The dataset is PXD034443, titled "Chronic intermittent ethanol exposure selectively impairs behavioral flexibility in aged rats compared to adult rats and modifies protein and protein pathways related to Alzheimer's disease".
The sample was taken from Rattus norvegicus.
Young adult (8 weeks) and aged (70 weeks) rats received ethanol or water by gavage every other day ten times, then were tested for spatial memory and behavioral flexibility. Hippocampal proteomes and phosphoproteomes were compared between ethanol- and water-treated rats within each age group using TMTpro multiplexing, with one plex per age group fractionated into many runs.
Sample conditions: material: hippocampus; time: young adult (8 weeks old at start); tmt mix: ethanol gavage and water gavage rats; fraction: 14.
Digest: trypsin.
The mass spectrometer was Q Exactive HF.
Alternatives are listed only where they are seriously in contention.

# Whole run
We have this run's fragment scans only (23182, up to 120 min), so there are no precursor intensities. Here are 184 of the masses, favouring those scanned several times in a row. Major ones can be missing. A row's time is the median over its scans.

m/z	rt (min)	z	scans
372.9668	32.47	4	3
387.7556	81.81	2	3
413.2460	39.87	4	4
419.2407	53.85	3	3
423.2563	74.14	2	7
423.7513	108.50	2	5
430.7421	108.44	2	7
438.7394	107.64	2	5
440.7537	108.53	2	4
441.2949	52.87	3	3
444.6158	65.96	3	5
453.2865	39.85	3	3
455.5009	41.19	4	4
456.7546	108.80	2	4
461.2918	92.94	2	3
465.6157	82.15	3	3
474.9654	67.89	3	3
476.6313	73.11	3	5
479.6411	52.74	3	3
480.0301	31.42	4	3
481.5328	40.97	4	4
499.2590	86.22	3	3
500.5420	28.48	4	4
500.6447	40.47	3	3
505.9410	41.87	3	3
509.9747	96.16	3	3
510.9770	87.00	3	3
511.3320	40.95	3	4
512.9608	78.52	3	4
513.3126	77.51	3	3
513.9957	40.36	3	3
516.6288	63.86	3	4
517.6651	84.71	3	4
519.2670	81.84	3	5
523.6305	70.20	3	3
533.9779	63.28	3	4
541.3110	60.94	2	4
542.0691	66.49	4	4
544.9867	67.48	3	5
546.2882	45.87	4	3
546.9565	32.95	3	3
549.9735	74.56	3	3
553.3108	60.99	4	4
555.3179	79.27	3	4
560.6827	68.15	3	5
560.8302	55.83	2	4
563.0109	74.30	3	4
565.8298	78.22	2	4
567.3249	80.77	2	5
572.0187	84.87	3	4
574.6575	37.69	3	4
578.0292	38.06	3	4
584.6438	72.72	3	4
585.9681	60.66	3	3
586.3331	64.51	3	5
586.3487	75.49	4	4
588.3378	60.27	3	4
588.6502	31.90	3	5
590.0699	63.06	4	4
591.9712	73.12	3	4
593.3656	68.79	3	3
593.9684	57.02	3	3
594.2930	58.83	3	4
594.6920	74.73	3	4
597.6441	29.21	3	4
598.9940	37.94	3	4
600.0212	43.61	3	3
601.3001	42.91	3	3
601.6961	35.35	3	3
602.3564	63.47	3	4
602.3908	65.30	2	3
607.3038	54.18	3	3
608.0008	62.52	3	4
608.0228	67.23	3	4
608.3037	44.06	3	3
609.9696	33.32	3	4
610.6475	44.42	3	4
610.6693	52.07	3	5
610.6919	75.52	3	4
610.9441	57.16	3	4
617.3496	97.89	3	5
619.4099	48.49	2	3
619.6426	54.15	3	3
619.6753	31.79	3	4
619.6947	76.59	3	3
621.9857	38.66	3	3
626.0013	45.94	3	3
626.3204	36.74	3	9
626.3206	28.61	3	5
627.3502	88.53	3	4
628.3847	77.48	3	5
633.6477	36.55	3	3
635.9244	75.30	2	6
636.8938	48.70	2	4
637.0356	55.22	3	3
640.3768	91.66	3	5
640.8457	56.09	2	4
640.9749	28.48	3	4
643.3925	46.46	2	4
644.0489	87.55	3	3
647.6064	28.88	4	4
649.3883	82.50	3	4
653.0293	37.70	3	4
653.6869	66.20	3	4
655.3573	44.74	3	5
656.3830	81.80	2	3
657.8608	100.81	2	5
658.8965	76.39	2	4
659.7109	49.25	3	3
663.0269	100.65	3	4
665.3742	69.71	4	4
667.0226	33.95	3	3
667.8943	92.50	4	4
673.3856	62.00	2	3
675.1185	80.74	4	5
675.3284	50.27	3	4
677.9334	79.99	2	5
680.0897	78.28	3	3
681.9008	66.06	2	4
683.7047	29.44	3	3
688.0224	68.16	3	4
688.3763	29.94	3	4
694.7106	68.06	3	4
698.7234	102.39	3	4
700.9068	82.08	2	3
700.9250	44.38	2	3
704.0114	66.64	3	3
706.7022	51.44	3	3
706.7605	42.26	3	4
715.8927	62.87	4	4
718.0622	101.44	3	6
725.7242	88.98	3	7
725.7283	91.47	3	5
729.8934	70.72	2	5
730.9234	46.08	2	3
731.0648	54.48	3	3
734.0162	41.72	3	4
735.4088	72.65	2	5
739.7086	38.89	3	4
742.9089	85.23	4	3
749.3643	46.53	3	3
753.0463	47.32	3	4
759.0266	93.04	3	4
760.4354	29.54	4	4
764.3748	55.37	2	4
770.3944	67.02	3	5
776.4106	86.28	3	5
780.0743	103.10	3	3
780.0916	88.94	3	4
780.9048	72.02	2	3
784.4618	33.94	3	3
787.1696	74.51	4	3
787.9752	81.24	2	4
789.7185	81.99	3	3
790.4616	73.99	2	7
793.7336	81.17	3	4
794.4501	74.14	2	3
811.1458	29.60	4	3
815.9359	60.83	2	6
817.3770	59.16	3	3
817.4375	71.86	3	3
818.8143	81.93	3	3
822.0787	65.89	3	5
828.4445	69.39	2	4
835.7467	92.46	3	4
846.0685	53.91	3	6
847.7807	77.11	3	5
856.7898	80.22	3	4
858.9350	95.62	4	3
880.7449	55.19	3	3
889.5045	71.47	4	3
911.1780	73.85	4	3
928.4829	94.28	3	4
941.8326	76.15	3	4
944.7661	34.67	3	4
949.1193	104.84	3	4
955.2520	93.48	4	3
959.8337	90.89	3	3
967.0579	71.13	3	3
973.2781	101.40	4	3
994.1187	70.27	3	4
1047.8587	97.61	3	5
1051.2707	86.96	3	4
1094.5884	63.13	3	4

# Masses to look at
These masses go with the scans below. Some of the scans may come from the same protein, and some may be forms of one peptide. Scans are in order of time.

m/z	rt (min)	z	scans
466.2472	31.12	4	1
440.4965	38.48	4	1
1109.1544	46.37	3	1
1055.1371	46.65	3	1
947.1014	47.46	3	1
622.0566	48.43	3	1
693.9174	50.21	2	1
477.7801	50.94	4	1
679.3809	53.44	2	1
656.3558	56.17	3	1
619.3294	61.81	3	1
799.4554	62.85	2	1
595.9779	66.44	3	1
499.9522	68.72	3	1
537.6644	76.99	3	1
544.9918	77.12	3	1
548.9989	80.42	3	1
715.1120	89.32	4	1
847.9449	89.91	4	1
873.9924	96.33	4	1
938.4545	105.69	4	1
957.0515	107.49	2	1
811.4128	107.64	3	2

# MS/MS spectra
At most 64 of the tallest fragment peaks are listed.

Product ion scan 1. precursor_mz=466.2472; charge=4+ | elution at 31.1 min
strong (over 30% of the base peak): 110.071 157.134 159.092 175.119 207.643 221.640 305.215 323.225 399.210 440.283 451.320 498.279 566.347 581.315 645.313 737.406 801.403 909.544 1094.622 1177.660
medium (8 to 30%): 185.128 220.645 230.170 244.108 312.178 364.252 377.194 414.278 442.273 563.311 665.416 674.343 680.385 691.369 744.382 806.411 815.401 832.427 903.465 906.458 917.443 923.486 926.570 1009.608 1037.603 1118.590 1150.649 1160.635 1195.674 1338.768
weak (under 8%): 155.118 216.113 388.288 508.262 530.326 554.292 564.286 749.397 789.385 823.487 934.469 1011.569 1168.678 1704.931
Rank 1: (tmtpro)-LAQSNGWGVM(ox)VSHR
Estimated probability: 99%
From: Alpha-enolase (Eno1, P04764) (or a close relative)
Explained peaks:
mz,ion
110.071,immonium H
159.092,immonium W
175.119,y1+
305.215,whole tag
312.178,y2+
399.210,y3+
498.279,y4+
581.315,y5-CH4SO+
645.313,y5+
680.385,y6-CH4SO+
737.406,y7-CH4SO+
744.382,y6+
801.403,y7+
923.486,y8-CH4SO+
1118.590,b8+

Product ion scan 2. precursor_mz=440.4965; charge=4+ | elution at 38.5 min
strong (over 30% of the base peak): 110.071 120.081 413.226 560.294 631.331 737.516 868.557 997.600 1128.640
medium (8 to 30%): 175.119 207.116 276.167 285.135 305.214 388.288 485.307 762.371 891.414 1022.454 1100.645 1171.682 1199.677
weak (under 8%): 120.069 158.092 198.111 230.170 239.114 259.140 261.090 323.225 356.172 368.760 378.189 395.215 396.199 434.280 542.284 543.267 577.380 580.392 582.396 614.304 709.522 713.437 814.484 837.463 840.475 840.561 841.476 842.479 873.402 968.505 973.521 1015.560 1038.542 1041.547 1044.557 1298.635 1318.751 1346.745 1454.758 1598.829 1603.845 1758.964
Rank 1: (tmtpro)-K(tmtpro)MEMAFHTR
Estimated probability: 99%
From: Neurolysin, mitochondrial (Nln, P42676)
Explained peaks:
mz,ion
110.071,immonium H
120.081,immonium F
158.092,y1-NH3+
175.119,y1+
198.111,y3-H2O++
207.116,y3++
239.114,HT internal
259.140,y2-NH3+
261.090,ME internal
276.167,y2+
285.135,FH internal
305.214,whole tag
356.172,AFH internal
395.215,y3-H2O+
396.199,y3-NH3+
413.226,y3+
542.284,y4-H2O+
543.267,y4-NH3+
560.294,y4+
614.304,y5-NH3+
631.331,y5+
709.522,a1+
737.516,b1+
762.371,y6+
840.561,a2+
868.557,b2+
873.402,y7-H2O+
891.414,y7+
997.600,b3+
1022.454,y8+
1100.645,a4+
1128.640,b4+
1171.682,a5+
1199.677,b5+
1318.751,a6+
1346.745,b6+
1758.964,precursor+

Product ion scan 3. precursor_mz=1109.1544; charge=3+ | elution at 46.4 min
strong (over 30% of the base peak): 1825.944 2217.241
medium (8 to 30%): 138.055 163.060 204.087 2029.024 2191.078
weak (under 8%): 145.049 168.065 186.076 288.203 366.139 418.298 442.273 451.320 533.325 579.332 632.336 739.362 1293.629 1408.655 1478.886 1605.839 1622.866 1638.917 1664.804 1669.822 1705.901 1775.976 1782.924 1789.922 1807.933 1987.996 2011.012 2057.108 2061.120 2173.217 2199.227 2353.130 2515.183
Rank 1: (tmtpro)-IDSTGN(HexNAc2Hex8)VTNELR
Estimated probability: 90%
From: Attractin (Atrn, Q99J86)
Explained peaks:
mz,ion
138.055,HexNAc fragment oxonium
168.065,HexNAc-2H2O oxonium
186.076,HexNAc-H2O oxonium
204.087,HexNAc oxonium
288.203,y2+
366.139,HexHexNAc oxonium
418.298,b1+
533.325,b2+
632.336,y5+
1622.866,Y0+
1825.944,Y1+
2029.024,Y2+
2191.078,Y3+
2353.130,Y4+
2515.183,Y5+

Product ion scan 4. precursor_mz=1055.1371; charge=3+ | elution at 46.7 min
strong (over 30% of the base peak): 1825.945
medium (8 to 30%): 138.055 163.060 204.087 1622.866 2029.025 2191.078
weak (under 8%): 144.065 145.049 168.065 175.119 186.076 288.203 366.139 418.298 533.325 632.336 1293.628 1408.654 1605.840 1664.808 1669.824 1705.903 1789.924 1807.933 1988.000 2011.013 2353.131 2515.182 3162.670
Rank 1: (tmtpro)-IDSTGN(HexNAc2Hex7)VTNELR
Estimated probability: 90%
From: Attractin (Atrn, Q99J86)
Explained peaks:
mz,ion
138.055,HexNAc fragment oxonium
144.065,HexNAc fragment oxonium
168.065,HexNAc-2H2O oxonium
175.119,y1+
186.076,HexNAc-H2O oxonium
204.087,HexNAc oxonium
288.203,y2+
366.139,HexHexNAc oxonium
418.298,b1+
533.325,b2+
632.336,y5+
1622.866,Y0+
1825.945,Y1+
2029.025,Y2+
2191.078,Y3+
2353.131,Y4+
2515.182,Y5+

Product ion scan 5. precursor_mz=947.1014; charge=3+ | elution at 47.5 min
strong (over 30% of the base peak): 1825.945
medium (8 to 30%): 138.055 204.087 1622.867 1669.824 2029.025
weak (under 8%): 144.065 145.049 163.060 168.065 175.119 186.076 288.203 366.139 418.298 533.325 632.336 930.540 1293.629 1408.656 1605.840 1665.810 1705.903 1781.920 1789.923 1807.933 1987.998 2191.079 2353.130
Rank 1: (tmtpro)-IDSTGN(HexNAc2Hex5)VTNELR
Estimated probability: 90%
From: Attractin (Atrn, Q99J86)
Explained peaks:
mz,ion
138.055,HexNAc fragment oxonium
144.065,HexNAc fragment oxonium
168.065,HexNAc-2H2O oxonium
175.119,y1+
186.076,HexNAc-H2O oxonium
204.087,HexNAc oxonium
288.203,y2+
366.139,HexHexNAc oxonium
418.298,b1+
533.325,b2+
632.336,y5+
1622.867,Y0+
1825.945,Y1+
2029.025,Y2+
2191.079,Y3+
2353.130,Y4+

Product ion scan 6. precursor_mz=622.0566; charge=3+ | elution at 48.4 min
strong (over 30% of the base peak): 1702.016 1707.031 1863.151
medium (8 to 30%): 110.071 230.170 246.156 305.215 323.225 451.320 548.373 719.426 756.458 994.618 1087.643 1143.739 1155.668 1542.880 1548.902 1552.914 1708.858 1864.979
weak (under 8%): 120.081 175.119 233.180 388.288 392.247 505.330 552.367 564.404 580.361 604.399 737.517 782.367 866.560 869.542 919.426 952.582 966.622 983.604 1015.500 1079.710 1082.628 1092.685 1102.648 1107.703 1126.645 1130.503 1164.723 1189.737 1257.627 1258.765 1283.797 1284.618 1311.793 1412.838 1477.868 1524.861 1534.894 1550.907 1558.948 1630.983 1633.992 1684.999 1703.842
Rank 1: (tmtpro)-K(tmtpro)EQIGFTK(tmtpro) via the M+1 peak
Estimated probability: 99%
From: Oligophrenin-1 (Ophn1, P0CAX5)
Explained peaks:
mz,ion
120.081,immonium F
305.215,whole tag
451.320,y1+
552.367,y2+
737.517,b1+
756.458,y4+
866.560,b2+
869.542,y5+
966.622,a3+
994.618,b3+
1079.710,a4+
1107.703,b4+
1126.645,y7+
1164.723,b5+
1283.797,a6+
1311.793,b6+
1412.838,b7+
1863.151,precursor+

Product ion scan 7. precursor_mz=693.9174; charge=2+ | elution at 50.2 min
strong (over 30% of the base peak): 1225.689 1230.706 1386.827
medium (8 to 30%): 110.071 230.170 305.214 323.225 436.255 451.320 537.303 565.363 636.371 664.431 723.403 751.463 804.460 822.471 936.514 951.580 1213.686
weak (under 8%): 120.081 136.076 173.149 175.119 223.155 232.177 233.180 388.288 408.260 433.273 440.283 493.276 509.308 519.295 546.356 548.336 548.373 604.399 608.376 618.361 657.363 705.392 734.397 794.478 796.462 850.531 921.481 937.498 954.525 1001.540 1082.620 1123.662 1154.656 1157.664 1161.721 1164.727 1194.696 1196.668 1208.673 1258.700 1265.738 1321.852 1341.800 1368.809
Rank 1: (tmtpro)-MTVSVNK(tmtpro)
Estimated probability: 99%
From: Huntingtin-interacting protein 1 (Hip1, A0A8I6AA26)
Explained peaks:
mz,ion
305.214,whole tag
408.260,a1+
436.255,b1+
451.320,y1+
509.308,a2+
519.295,b2-H2O+
537.303,b2+
548.336,y2-NH3+
565.363,y2+
608.376,a3+
618.361,b3-H2O+
636.371,b3+
664.431,y3+
705.392,b4-H2O+
723.403,b4+
751.463,y4+
794.478,a5+
804.460,b5-H2O+
822.471,b5+
850.531,y5+
936.514,b6+
951.580,y6+
1386.827,precursor+

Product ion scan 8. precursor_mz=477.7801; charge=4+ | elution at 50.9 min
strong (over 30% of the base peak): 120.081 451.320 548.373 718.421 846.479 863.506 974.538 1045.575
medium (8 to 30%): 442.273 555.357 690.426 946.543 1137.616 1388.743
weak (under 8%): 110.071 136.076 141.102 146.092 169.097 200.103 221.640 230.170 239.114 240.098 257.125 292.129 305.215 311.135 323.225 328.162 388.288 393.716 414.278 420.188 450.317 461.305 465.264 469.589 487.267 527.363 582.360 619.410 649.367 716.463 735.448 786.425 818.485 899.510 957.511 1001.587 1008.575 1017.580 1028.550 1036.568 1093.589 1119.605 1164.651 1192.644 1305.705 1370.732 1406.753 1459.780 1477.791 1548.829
Rank 1: (tmtpro)-HLYQQAFPAPK(tmtpro)
Estimated probability: 99%
From: Atlastin-1 (Atl1, Q6PST4)
Explained peaks:
mz,ion
110.071,immonium H
120.081,immonium F
136.076,immonium Y
141.102,PA-CO internal
169.097,PA internal
200.103,QA internal
221.640,b1++
257.125,QQ internal
292.129,YQ internal
305.215,whole tag
328.162,QQA internal
414.278,a1+
420.188,YQQ internal
442.273,b1+
451.320,y1+
527.363,a2+
548.373,y2+
555.357,b2+
619.410,y3+
690.426,a3+
716.463,y4+
718.421,b3+
818.485,a4+
846.479,b4+
946.543,a5+
957.511,b5-NH3+
974.538,b5+
1017.580,a6+
1028.550,b6-NH3+
1045.575,b6+
1164.651,a7+
1192.644,b7+

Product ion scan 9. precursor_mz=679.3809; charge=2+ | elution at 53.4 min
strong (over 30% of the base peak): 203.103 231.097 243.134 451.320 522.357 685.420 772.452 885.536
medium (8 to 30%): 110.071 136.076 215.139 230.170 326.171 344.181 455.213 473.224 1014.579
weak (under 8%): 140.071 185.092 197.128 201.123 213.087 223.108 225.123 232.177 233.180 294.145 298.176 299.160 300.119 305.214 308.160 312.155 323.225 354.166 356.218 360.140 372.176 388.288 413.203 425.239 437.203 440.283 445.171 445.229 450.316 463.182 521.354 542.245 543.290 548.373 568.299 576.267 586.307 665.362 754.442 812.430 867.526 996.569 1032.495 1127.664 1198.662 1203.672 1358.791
Rank 1: TEIELSYAK(tmtpro)
Estimated probability: 99%
From: Formin-binding protein 1 (Fnbp1, Q8R511)
Explained peaks:
mz,ion
136.076,immonium Y
201.123,LS internal
203.103,a2+
213.087,b2-H2O+
215.139,EI-CO internal
225.123,EI-H2O internal
231.097,b2+
243.134,EI internal
305.214,whole tag
326.171,b3-H2O+
344.181,b3+
354.166,EIE-H2O internal
356.218,IEL internal
372.176,EIE internal
445.229,a4+
451.320,y1+
455.213,b4-H2O+
473.224,b4+
522.357,y2+
568.299,b5-H2O+
586.307,b5+
685.420,y3+
754.442,y4-H2O+
772.452,y4+
867.526,y5-H2O+
885.536,y5+
996.569,y6-H2O+
1014.579,y6+
1127.664,y7+

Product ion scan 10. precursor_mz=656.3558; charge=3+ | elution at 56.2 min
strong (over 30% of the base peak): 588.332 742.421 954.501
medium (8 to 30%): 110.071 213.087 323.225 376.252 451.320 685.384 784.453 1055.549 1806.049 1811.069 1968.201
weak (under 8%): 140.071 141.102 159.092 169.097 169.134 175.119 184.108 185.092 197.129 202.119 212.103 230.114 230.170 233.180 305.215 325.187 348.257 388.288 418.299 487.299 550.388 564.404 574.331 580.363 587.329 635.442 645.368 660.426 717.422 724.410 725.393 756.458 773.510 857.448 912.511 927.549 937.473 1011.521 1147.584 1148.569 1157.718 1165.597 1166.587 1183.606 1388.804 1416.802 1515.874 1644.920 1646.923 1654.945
Rank 1: (tmtpro)-APDPVQTPDPASAQLR
Estimated probability: 99%
From: Acyl-CoA (8-3)-desaturase (Fads1, Q920R3)
Explained peaks:
mz,ion
141.102,PA-CO internal
169.097,PA internal
169.134,PV-CO internal
175.119,y1+
185.092,PD-CO internal
197.129,PV internal
202.119,QT-CO internal
212.103,QT-H2O internal
213.087,PD internal
230.114,QT internal
305.215,whole tag
325.187,PVQ internal
348.257,a1+
376.252,b1+
487.299,y4+
574.331,y5+
588.332,b3+
645.368,y6+
685.384,b4+
724.410,y7-H2O+
725.393,y7-NH3+
742.421,y7+
756.458,a5+
784.453,b5+
857.448,y8+
912.511,b6+
937.473,y9-NH3+
954.501,y9+
1055.549,y10+
1165.597,y11-H2O+
1166.587,y11-NH3+
1183.606,y11+

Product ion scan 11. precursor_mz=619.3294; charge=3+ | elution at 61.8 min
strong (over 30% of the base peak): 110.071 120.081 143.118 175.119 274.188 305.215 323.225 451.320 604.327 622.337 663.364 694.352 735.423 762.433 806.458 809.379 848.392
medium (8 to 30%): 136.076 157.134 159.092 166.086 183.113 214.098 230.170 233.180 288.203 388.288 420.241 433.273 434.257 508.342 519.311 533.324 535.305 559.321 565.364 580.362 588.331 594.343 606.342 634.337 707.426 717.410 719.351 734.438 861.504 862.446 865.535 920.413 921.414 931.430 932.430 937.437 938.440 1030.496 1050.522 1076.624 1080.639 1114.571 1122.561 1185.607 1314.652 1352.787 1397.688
Rank 1: (tmtpro)-ETSIALQDNYEIR
Estimated probability: 99%
From: Dedicator of cytokinesis 11 (Dock11, A0A0G2JV16)
Explained peaks:
mz,ion
136.076,immonium Y
175.119,y1+
288.203,y2+
305.215,whole tag
434.257,b1+
535.305,b2+
594.343,a3+
604.327,b3-H2O+
622.337,b3+
694.352,y5+
707.426,a4+
717.410,b4-H2O+
735.423,b4+
806.458,b5+
809.379,y6+
920.413,y7-NH3+
937.437,y7+
1050.522,y8+

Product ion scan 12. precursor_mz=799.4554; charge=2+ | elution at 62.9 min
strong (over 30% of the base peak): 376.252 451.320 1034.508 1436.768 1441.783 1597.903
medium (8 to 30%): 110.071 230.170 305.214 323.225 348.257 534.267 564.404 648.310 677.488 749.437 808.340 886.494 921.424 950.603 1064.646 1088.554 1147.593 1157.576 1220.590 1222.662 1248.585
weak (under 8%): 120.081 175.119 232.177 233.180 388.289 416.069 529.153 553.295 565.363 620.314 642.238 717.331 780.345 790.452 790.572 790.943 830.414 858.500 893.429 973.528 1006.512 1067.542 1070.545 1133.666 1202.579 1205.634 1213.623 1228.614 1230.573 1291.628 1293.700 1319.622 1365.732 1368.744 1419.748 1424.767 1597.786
Rank 1: (tmtpro)-S(-h2o)C(cam)NC(cam)LLLK(tmtpro)
Estimated probability: 90%
From: Alpha-enolase (Eno1, P04764)
Explained peaks:
mz,ion
305.214,whole tag
451.320,y1+
534.267,b2+
564.404,y2+
620.314,a3+
648.310,b3+
677.488,y3+
780.345,a4+
790.452,precursor-H2O++
790.572,y4+
790.943,precursor-NH3++
808.340,b4+
893.429,a5+
921.424,b5+
950.603,y5+
1006.512,a6+
1034.508,b6+
1064.646,y6+
1147.593,b7+
1597.903,precursor+

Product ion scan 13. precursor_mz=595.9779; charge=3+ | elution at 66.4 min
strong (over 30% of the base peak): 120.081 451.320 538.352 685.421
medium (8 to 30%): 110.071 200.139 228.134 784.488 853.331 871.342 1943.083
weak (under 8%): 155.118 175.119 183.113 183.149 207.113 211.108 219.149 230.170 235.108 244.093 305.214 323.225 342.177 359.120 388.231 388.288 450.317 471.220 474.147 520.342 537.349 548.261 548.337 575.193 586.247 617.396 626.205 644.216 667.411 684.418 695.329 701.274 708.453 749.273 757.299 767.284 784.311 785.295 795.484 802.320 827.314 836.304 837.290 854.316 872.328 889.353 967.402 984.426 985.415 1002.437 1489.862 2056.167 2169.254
Rank 1: NLNEDDTSLVFSK(tmtpro)
Estimated probability: 99%
From: Neurolysin, mitochondrial (Nln, P42676)
Explained peaks:
mz,ion
120.081,immonium F
200.139,a2+
207.113,FS-CO internal
211.108,b2-NH3+
228.134,b2+
235.108,FS internal
244.093,NE internal
305.214,whole tag
342.177,b3+
359.120,NED internal
451.320,y1+
471.220,b4+
474.147,NEDD internal
520.342,y2-H2O+
538.352,y2+
586.247,b5+
667.411,y3-H2O+
685.421,y3+
701.274,b6+
784.311,b7-H2O+
784.488,y4+
785.295,b7-NH3+
802.320,b7+
871.342,b8-H2O+
872.328,b8-NH3+
889.353,b8+
984.426,b9-H2O+
985.415,b9-NH3+
1002.437,b9+

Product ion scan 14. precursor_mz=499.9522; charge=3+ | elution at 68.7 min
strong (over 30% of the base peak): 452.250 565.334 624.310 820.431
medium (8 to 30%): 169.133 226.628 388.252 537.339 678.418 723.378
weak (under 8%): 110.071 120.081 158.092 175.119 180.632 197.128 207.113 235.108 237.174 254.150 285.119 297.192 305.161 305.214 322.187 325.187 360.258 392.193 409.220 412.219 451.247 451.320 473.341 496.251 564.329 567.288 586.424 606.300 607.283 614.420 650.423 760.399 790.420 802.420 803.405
Rank 1: (tmtpro)-M(ox)ILPVGASSFR
Estimated probability: 99%
From: Alpha-enolase (Eno1, P04764)
Explained peaks:
mz,ion
120.081,immonium F
158.092,y1-NH3+
169.133,PV-CO internal
175.119,y1+
197.128,PV internal
207.113,SF-CO internal
235.108,SF internal
254.150,PVG internal
305.161,y2-NH3+
305.214,whole tag
322.187,y2+
325.187,PVGA internal
392.193,y3-NH3+
409.220,y3+
412.219,PVGAS internal
452.250,b1+
496.251,y4+
537.339,a2+
565.334,b2+
567.288,y5+
606.300,y6-H2O+
607.283,y6-NH3+
614.420,b3-CH4SO+
624.310,y6+
650.423,a3+
678.418,b3+
723.378,y7+
802.420,y8-H2O+
803.405,y8-NH3+
820.431,y8+

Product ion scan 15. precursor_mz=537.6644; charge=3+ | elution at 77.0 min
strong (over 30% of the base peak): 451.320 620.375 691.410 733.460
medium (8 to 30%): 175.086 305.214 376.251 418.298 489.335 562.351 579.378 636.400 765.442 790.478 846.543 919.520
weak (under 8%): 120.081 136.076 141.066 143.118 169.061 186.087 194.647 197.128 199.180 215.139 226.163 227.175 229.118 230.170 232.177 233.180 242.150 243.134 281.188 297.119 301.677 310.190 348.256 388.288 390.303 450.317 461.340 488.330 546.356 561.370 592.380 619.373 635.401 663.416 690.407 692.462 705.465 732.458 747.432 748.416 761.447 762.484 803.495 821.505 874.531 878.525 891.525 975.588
Rank 1: (tmtpro)-AIMLLEGQK(tmtpro)
Estimated probability: 99%
From: Short chain dehydrogenase/reductase family 39U, member 1 (Sdr39u1, A0A8I6AMY4)
Explained peaks:
mz,ion
186.087,GQ internal
199.180,LL-CO internal
215.139,LE-CO internal
226.163,y1++
227.175,LL internal
243.134,LE internal
305.214,whole tag
310.190,y3-NH3++
348.256,a1+
376.251,b1+
451.320,y1+
461.340,a2+
489.335,b2+
561.370,y2-H2O+
562.351,y2-NH3+
579.378,y2+
592.380,a3+
619.373,y3-NH3+
620.375,b3+
636.400,y3+
705.465,a4+
733.460,b4+
747.432,y4-H2O+
748.416,y4-NH3+
765.442,y4+
846.543,b5+
878.525,y5+
975.588,b6+

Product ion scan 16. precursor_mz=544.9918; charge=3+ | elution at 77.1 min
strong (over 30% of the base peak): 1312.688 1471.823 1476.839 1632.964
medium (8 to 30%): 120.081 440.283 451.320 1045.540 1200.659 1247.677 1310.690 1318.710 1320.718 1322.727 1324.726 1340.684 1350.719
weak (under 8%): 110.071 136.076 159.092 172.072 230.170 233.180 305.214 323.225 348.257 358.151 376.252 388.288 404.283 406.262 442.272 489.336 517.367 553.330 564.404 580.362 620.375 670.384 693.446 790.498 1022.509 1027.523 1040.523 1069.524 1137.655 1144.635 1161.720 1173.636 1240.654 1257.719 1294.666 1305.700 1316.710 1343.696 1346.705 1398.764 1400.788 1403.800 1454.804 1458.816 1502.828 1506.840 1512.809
Rank 1: no reliable match

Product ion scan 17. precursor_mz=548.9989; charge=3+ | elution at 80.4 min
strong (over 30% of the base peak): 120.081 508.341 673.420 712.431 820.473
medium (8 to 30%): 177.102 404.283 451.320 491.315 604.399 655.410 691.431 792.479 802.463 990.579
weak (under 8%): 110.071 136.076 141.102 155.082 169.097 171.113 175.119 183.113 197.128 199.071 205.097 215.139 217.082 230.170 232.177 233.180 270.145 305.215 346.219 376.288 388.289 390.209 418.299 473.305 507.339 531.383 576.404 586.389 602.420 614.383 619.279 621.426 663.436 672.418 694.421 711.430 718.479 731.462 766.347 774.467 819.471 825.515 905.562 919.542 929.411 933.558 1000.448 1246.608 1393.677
Rank 1: (tmtpro)-VSLSEIGFGK(tmtpro)
Estimated probability: 99%
From: ubiquitinyl hydrolase 1 (Usp11, A0A8L2QN44)
Explained peaks:
mz,ion
120.081,immonium F
171.113,IG internal
177.102,GF-CO internal
199.071,SE-H2O internal
205.097,GF internal
217.082,SE internal
305.215,whole tag
376.288,a1+
404.283,b1+
451.320,y1+
473.305,b2-H2O+
491.315,b2+
508.341,y2+
576.404,a3+
586.389,b3-H2O+
604.399,b3+
655.410,y3+
663.436,a4+
673.420,b4-H2O+
691.431,b4+
694.421,y4-H2O+
712.431,y4+
792.479,a5+
802.463,b5-H2O+
820.473,b5+
825.515,y5+
905.562,a6+
933.558,b6+
990.579,b7+

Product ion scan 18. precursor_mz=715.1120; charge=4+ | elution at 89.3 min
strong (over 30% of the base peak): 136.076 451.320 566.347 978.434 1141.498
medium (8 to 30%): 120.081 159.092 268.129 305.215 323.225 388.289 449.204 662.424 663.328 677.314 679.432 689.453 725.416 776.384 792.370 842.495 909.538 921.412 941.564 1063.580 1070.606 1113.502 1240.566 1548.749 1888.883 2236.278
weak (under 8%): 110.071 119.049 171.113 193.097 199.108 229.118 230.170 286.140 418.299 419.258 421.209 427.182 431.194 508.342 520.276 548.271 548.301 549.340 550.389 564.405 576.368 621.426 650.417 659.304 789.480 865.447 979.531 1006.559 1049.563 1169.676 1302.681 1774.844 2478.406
Rank 1: (tmtpro)-NEDEEGYVPTSYVEVYLDK(tmtpro)
Estimated probability: 99%
From: Formin-binding protein 1 (Fnbp1, Q8R511)
Explained peaks:
mz,ion
136.076,immonium Y
171.113,PT-CO internal
199.108,PT internal
229.118,VE internal
268.129,PTS-H2O internal
286.140,PTS internal
305.215,whole tag
419.258,b1+
449.204,EGYV internal
451.320,y1+
548.271,PTSYV internal
548.301,b2+
566.347,y2+
663.328,b3+
677.314,PTSYVE internal
679.432,y3+
792.370,b4+
842.495,y4+
921.412,b5+
941.564,y5+
978.434,b6+
1070.606,y6+
1113.502,a7+
1141.498,b7+
1169.676,y7+
1240.566,b8+

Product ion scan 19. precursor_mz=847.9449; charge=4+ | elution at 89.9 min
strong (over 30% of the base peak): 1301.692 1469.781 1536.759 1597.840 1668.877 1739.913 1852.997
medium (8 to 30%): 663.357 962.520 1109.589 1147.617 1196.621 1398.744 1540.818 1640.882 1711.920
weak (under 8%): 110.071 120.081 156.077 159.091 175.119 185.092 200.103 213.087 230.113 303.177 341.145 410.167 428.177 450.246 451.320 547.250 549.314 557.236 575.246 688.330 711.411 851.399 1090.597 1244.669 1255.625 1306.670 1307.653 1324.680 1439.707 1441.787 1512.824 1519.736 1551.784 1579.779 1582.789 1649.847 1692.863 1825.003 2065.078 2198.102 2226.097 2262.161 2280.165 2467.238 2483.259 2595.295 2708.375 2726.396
Rank 1: (tmtpro)-SYRPGPGAGPGPAAGAALPDQSFLWNVFQR
Estimated probability: 99%
From: Programmed cell death protein 6 (Pdcd6, G3V7W1)
Explained peaks:
mz,ion
120.081,immonium F
159.091,immonium W
175.119,y1+
185.092,PD-CO internal
200.103,AAG internal
213.087,PD internal
303.177,y2+
341.145,PDQ internal
428.177,PDQS internal
450.246,y3+
549.314,y4+
575.246,PDQSF internal
663.357,y5+
688.330,PDQSFL internal
711.411,b3+
1090.597,b8+
1109.589,y8+
1147.617,b9+
1196.621,y9+
1244.669,b10+
1301.692,b11+
1306.670,y10-H2O+
1307.653,y10-NH3+
1324.680,y10+
1398.744,b12+
1439.707,y11+
1441.787,a13+
1469.781,b13+
1512.824,a14+
1519.736,y12-NH3+
1536.759,y12+
1540.818,b14+
1597.840,b15+
1640.882,a16+
1649.847,y13+
1668.877,b16+
1711.920,a17+
1739.913,b17+
1825.003,a18+
1852.997,b18+
2065.078,b20+
2262.161,b22-H2O+
2280.165,b22+
2708.375,b25-H2O+
2726.396,b25+

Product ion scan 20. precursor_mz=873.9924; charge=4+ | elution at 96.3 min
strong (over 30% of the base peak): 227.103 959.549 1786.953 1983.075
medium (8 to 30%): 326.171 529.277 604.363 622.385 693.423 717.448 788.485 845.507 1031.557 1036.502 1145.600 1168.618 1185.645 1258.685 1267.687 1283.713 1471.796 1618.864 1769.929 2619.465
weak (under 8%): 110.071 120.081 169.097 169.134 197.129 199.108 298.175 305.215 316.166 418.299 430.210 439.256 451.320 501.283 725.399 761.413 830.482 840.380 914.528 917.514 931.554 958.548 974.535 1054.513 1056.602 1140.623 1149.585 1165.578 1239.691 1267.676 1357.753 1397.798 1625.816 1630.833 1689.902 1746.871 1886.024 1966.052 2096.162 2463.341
Rank 1: (tmtpro)-IADLAGNPEVILPVPAFNVINGGSHAGNK(tmtpro)
Estimated probability: 99%
From: Alpha-enolase (Eno1, P04764)
Explained peaks:
mz,ion
110.071,immonium H
120.081,immonium F
169.097,PA internal
169.134,PV-CO internal
197.129,PV internal
199.108,PE-CO internal
227.103,PE internal
305.215,whole tag
316.166,PAF internal
326.171,PEV internal
418.299,b1+
430.210,PAFN internal
439.256,PEVI internal
451.320,y1+
529.277,PAFNV internal
604.363,b3+
622.385,y3+
693.423,y4+
717.448,b4+
788.485,b5+
830.482,y5+
845.507,b6+
917.514,y6+
931.554,a7+
959.549,b7+
974.535,y7+
1031.557,y8+
1056.602,b8+
1145.600,y9+
1168.618,b9-NH3+
1185.645,b9+
1258.685,y10+
1357.753,y11+
1397.798,b11+
1471.796,y12+
1618.864,y13+
1689.902,y14+
1769.929,y15-NH3+
1786.953,y15+
1886.024,y16+
1966.052,y17-NH3+
1983.075,y17+
2096.162,y18+

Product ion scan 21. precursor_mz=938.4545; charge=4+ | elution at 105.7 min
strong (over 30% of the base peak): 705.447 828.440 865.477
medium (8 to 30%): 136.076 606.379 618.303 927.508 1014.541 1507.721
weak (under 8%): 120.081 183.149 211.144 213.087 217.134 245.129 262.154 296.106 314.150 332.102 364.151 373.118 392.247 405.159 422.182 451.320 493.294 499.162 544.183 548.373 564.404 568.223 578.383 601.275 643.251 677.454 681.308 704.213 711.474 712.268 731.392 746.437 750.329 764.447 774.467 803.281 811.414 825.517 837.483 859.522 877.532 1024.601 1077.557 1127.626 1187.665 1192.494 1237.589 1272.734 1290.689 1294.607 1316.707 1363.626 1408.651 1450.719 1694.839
Rank 1: (tmtpro)-STLVC(cam)PDC(cam)GNVSVTFDPFC(cam)YLSVPLPVC(cam)SR
Estimated probability: 99%
From: ubiquitinyl hydrolase 1 (Usp11, A0A8L2QN44)
Explained peaks:
mz,ion
120.081,immonium F
136.076,immonium Y
183.149,PL-CO internal
211.144,PL internal
213.087,PD internal
217.134,PF-CO internal
245.129,PF internal
262.154,y2+
332.102,C(cam)GN internal
364.151,TFD internal
373.118,C(cam)PD internal
392.247,b1+
405.159,y3-NH3+
422.182,y3+
493.294,b2+
544.183,PDC(cam)GN internal
568.223,PFC(cam)Y internal
578.383,a3+
601.275,y5-NH3+
606.379,b3+
618.303,y5+
643.251,PDC(cam)GNV internal
677.454,a4+
681.308,PFC(cam)YL internal
705.447,b4+
731.392,y6+
811.414,y7-NH3+
828.440,y7+
837.483,a5+
865.477,b5+
927.508,y8+
1014.541,y9+
1077.557,b7+
1127.626,y10+
1237.589,b8+
1290.689,y11+
1294.607,b9+
1408.651,b10+
1450.719,y12+
1507.721,b11+
1694.839,y14+

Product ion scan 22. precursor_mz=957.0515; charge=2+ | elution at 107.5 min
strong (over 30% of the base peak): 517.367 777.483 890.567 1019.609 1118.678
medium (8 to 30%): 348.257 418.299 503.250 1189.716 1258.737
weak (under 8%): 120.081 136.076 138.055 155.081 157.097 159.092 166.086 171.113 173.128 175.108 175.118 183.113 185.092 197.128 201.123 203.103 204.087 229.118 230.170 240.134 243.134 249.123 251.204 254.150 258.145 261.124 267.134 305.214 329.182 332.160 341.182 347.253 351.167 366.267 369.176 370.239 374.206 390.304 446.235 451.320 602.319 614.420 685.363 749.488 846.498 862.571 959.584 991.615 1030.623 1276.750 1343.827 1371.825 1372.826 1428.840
Rank 1: (tmtpro)-IVPYIEVASLGVTTF
Estimated probability: 99%
From: Prosaposin receptor GPR37 (Gpr37, Q9QYC6)
Explained peaks:
mz,ion
120.081,immonium F
136.076,immonium Y
157.097,GV internal
166.086,y1+
171.113,VA internal
173.128,SL-CO internal
175.108,TT-CO internal
183.113,SL-H2O internal
185.092,TT-H2O internal
197.128,VP internal
201.123,SL internal
203.103,TT internal
229.118,EV internal
240.134,VAS-H2O internal
243.134,IE internal
249.123,y2-H2O+
258.145,VAS internal
261.124,PY internal
267.134,y2+
305.214,whole tag
329.182,ASLG internal
374.206,PYI internal
390.304,a1+
418.299,b1+
503.250,PYIE internal
517.367,b2+
602.319,PYIEV internal
614.420,b3+
749.488,a4+
777.483,b4+
862.571,a5+
890.567,b5+
991.615,a6+
1019.609,b6+
1118.678,b7+
1189.716,b8+
1258.737,b9-H2O+
1276.750,b9+
1371.825,b10-H2O+
1372.826,b10-H2O+ isotope
1428.840,b11-H2O+

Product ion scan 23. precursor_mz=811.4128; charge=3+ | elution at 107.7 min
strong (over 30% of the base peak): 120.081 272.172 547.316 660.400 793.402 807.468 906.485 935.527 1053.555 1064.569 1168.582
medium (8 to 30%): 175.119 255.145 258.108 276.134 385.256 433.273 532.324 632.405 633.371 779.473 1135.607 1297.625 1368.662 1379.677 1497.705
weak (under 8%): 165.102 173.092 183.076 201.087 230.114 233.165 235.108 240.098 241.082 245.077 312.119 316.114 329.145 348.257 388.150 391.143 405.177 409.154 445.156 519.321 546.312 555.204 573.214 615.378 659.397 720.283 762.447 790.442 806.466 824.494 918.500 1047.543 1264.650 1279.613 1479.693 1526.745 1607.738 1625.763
Rank 1: (tmtpro)-QNLFQEAEDFLC(cam)TFLPR
Estimated probability: 99%
From: Proteasome activator complex subunit 2 (Psme2, Q63798)
Explained peaks:
mz,ion
120.081,immonium F
173.092,EA-CO internal
175.119,y1+
183.076,EA-H2O internal
201.087,EA internal
230.114,QE-CO internal
240.098,QE-H2O internal
245.077,ED internal
255.145,y2-NH3+
258.108,QE internal
272.172,y2+
276.134,FQ internal
316.114,AED internal
329.145,QEA internal
385.256,y3+
391.143,C(cam)TF-H2O internal
405.177,FQE internal
409.154,C(cam)TF internal
433.273,b1+
445.156,EAED internal
519.321,a2+
532.324,y4+
547.316,b2+
632.405,a3+
633.371,y5+
660.400,b3+
779.473,a4+
790.442,b4-NH3+
793.402,y6+
807.468,b4+
906.485,y7+
918.500,b5-NH3+
935.527,b5+
1047.543,b6-NH3+
1053.555,y8+
1064.569,b6+
1135.607,b7+
1168.582,y9+
1264.650,b8+
1279.613,y10-H2O+
1297.625,y10+
1368.662,y11+
1379.677,b9+
1479.693,y12-H2O+
1497.705,y12+
1526.745,b10+
1607.738,y13-H2O+
1625.763,y13+

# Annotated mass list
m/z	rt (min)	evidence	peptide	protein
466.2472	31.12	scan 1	(tmtpro)-LAQSNGWGVM(ox)VSHR	Eno1 (or a close relative)
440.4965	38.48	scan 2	(tmtpro)-K(tmtpro)MEMAFHTR	Nln
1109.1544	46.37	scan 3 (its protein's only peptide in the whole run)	(tmtpro)-IDSTGN(HexNAc2Hex8)VTNELR	Atrn (rests on one peptide)
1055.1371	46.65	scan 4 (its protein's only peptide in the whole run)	(tmtpro)-IDSTGN(HexNAc2Hex7)VTNELR	Atrn (rests on one peptide)
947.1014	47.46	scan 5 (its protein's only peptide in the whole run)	(tmtpro)-IDSTGN(HexNAc2Hex5)VTNELR	Atrn (rests on one peptide)
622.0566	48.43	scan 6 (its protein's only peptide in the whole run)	(tmtpro)-K(tmtpro)EQIGFTK(tmtpro) via the M+1 peak	Ophn1 (rests on one peptide)
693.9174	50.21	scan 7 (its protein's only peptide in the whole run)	(tmtpro)-MTVSVNK(tmtpro)	Hip1 (rests on one peptide)
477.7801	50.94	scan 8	(tmtpro)-HLYQQAFPAPK(tmtpro)	Atl1
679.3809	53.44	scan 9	TEIELSYAK(tmtpro)	Fnbp1
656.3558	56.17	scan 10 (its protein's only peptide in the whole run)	(tmtpro)-APDPVQTPDPASAQLR	Fads1 (rests on one peptide)
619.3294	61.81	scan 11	(tmtpro)-ETSIALQDNYEIR	Dock11
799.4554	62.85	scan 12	(tmtpro)-S(-h2o)C(cam)NC(cam)LLLK(tmtpro)	Eno1
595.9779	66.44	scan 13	NLNEDDTSLVFSK(tmtpro)	Nln
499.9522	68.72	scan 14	(tmtpro)-M(ox)ILPVGASSFR	Eno1
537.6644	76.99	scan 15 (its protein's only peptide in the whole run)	(tmtpro)-AIMLLEGQK(tmtpro)	Sdr39u1 (rests on one peptide)
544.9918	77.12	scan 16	unknown	-
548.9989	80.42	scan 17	(tmtpro)-VSLSEIGFGK(tmtpro)	Usp11
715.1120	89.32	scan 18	(tmtpro)-NEDEEGYVPTSYVEVYLDK(tmtpro)	Fnbp1
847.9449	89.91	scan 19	(tmtpro)-SYRPGPGAGPGPAAGAALPDQSFLWNVFQR	Pdcd6
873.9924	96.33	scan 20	(tmtpro)-IADLAGNPEVILPVPAFNVINGGSHAGNK(tmtpro)	Eno1
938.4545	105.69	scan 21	(tmtpro)-STLVC(cam)PDC(cam)GNVSVTFDPFC(cam)YLSVPLPVC(cam)SR	Usp11
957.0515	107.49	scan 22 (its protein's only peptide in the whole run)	(tmtpro)-IVPYIEVASLGVTTF	Gpr37 (rests on one peptide)
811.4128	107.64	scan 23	(tmtpro)-QNLFQEAEDFLC(cam)TFLPR	Psme2

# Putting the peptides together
- Scans 1, 12, 14 and 20: 4 peptides of Alpha-enolase (Eno1, P04764). These scans cover residues 134-162, 169-179, 336-343 and 359-372 of its 434 residues. 1 of the peptides could also come from a close relative.
- Scans 2 and 13: 2 peptides of Neurolysin, mitochondrial (Nln, P42676). These scans cover residues 205-217 and 263-271 of its 704 residues.
- Scans 9 and 18: 2 peptides of Formin-binding protein 1 (Fnbp1, Q8R511). These scans cover residues 36-44 and 593-611 of its 616 residues.
- Scans 17 and 21: 2 peptides of ubiquitinyl hydrolase 1 (Usp11, A0A8L2QN44). These scans cover residues 152-161 and 907-936 of its 1416 residues.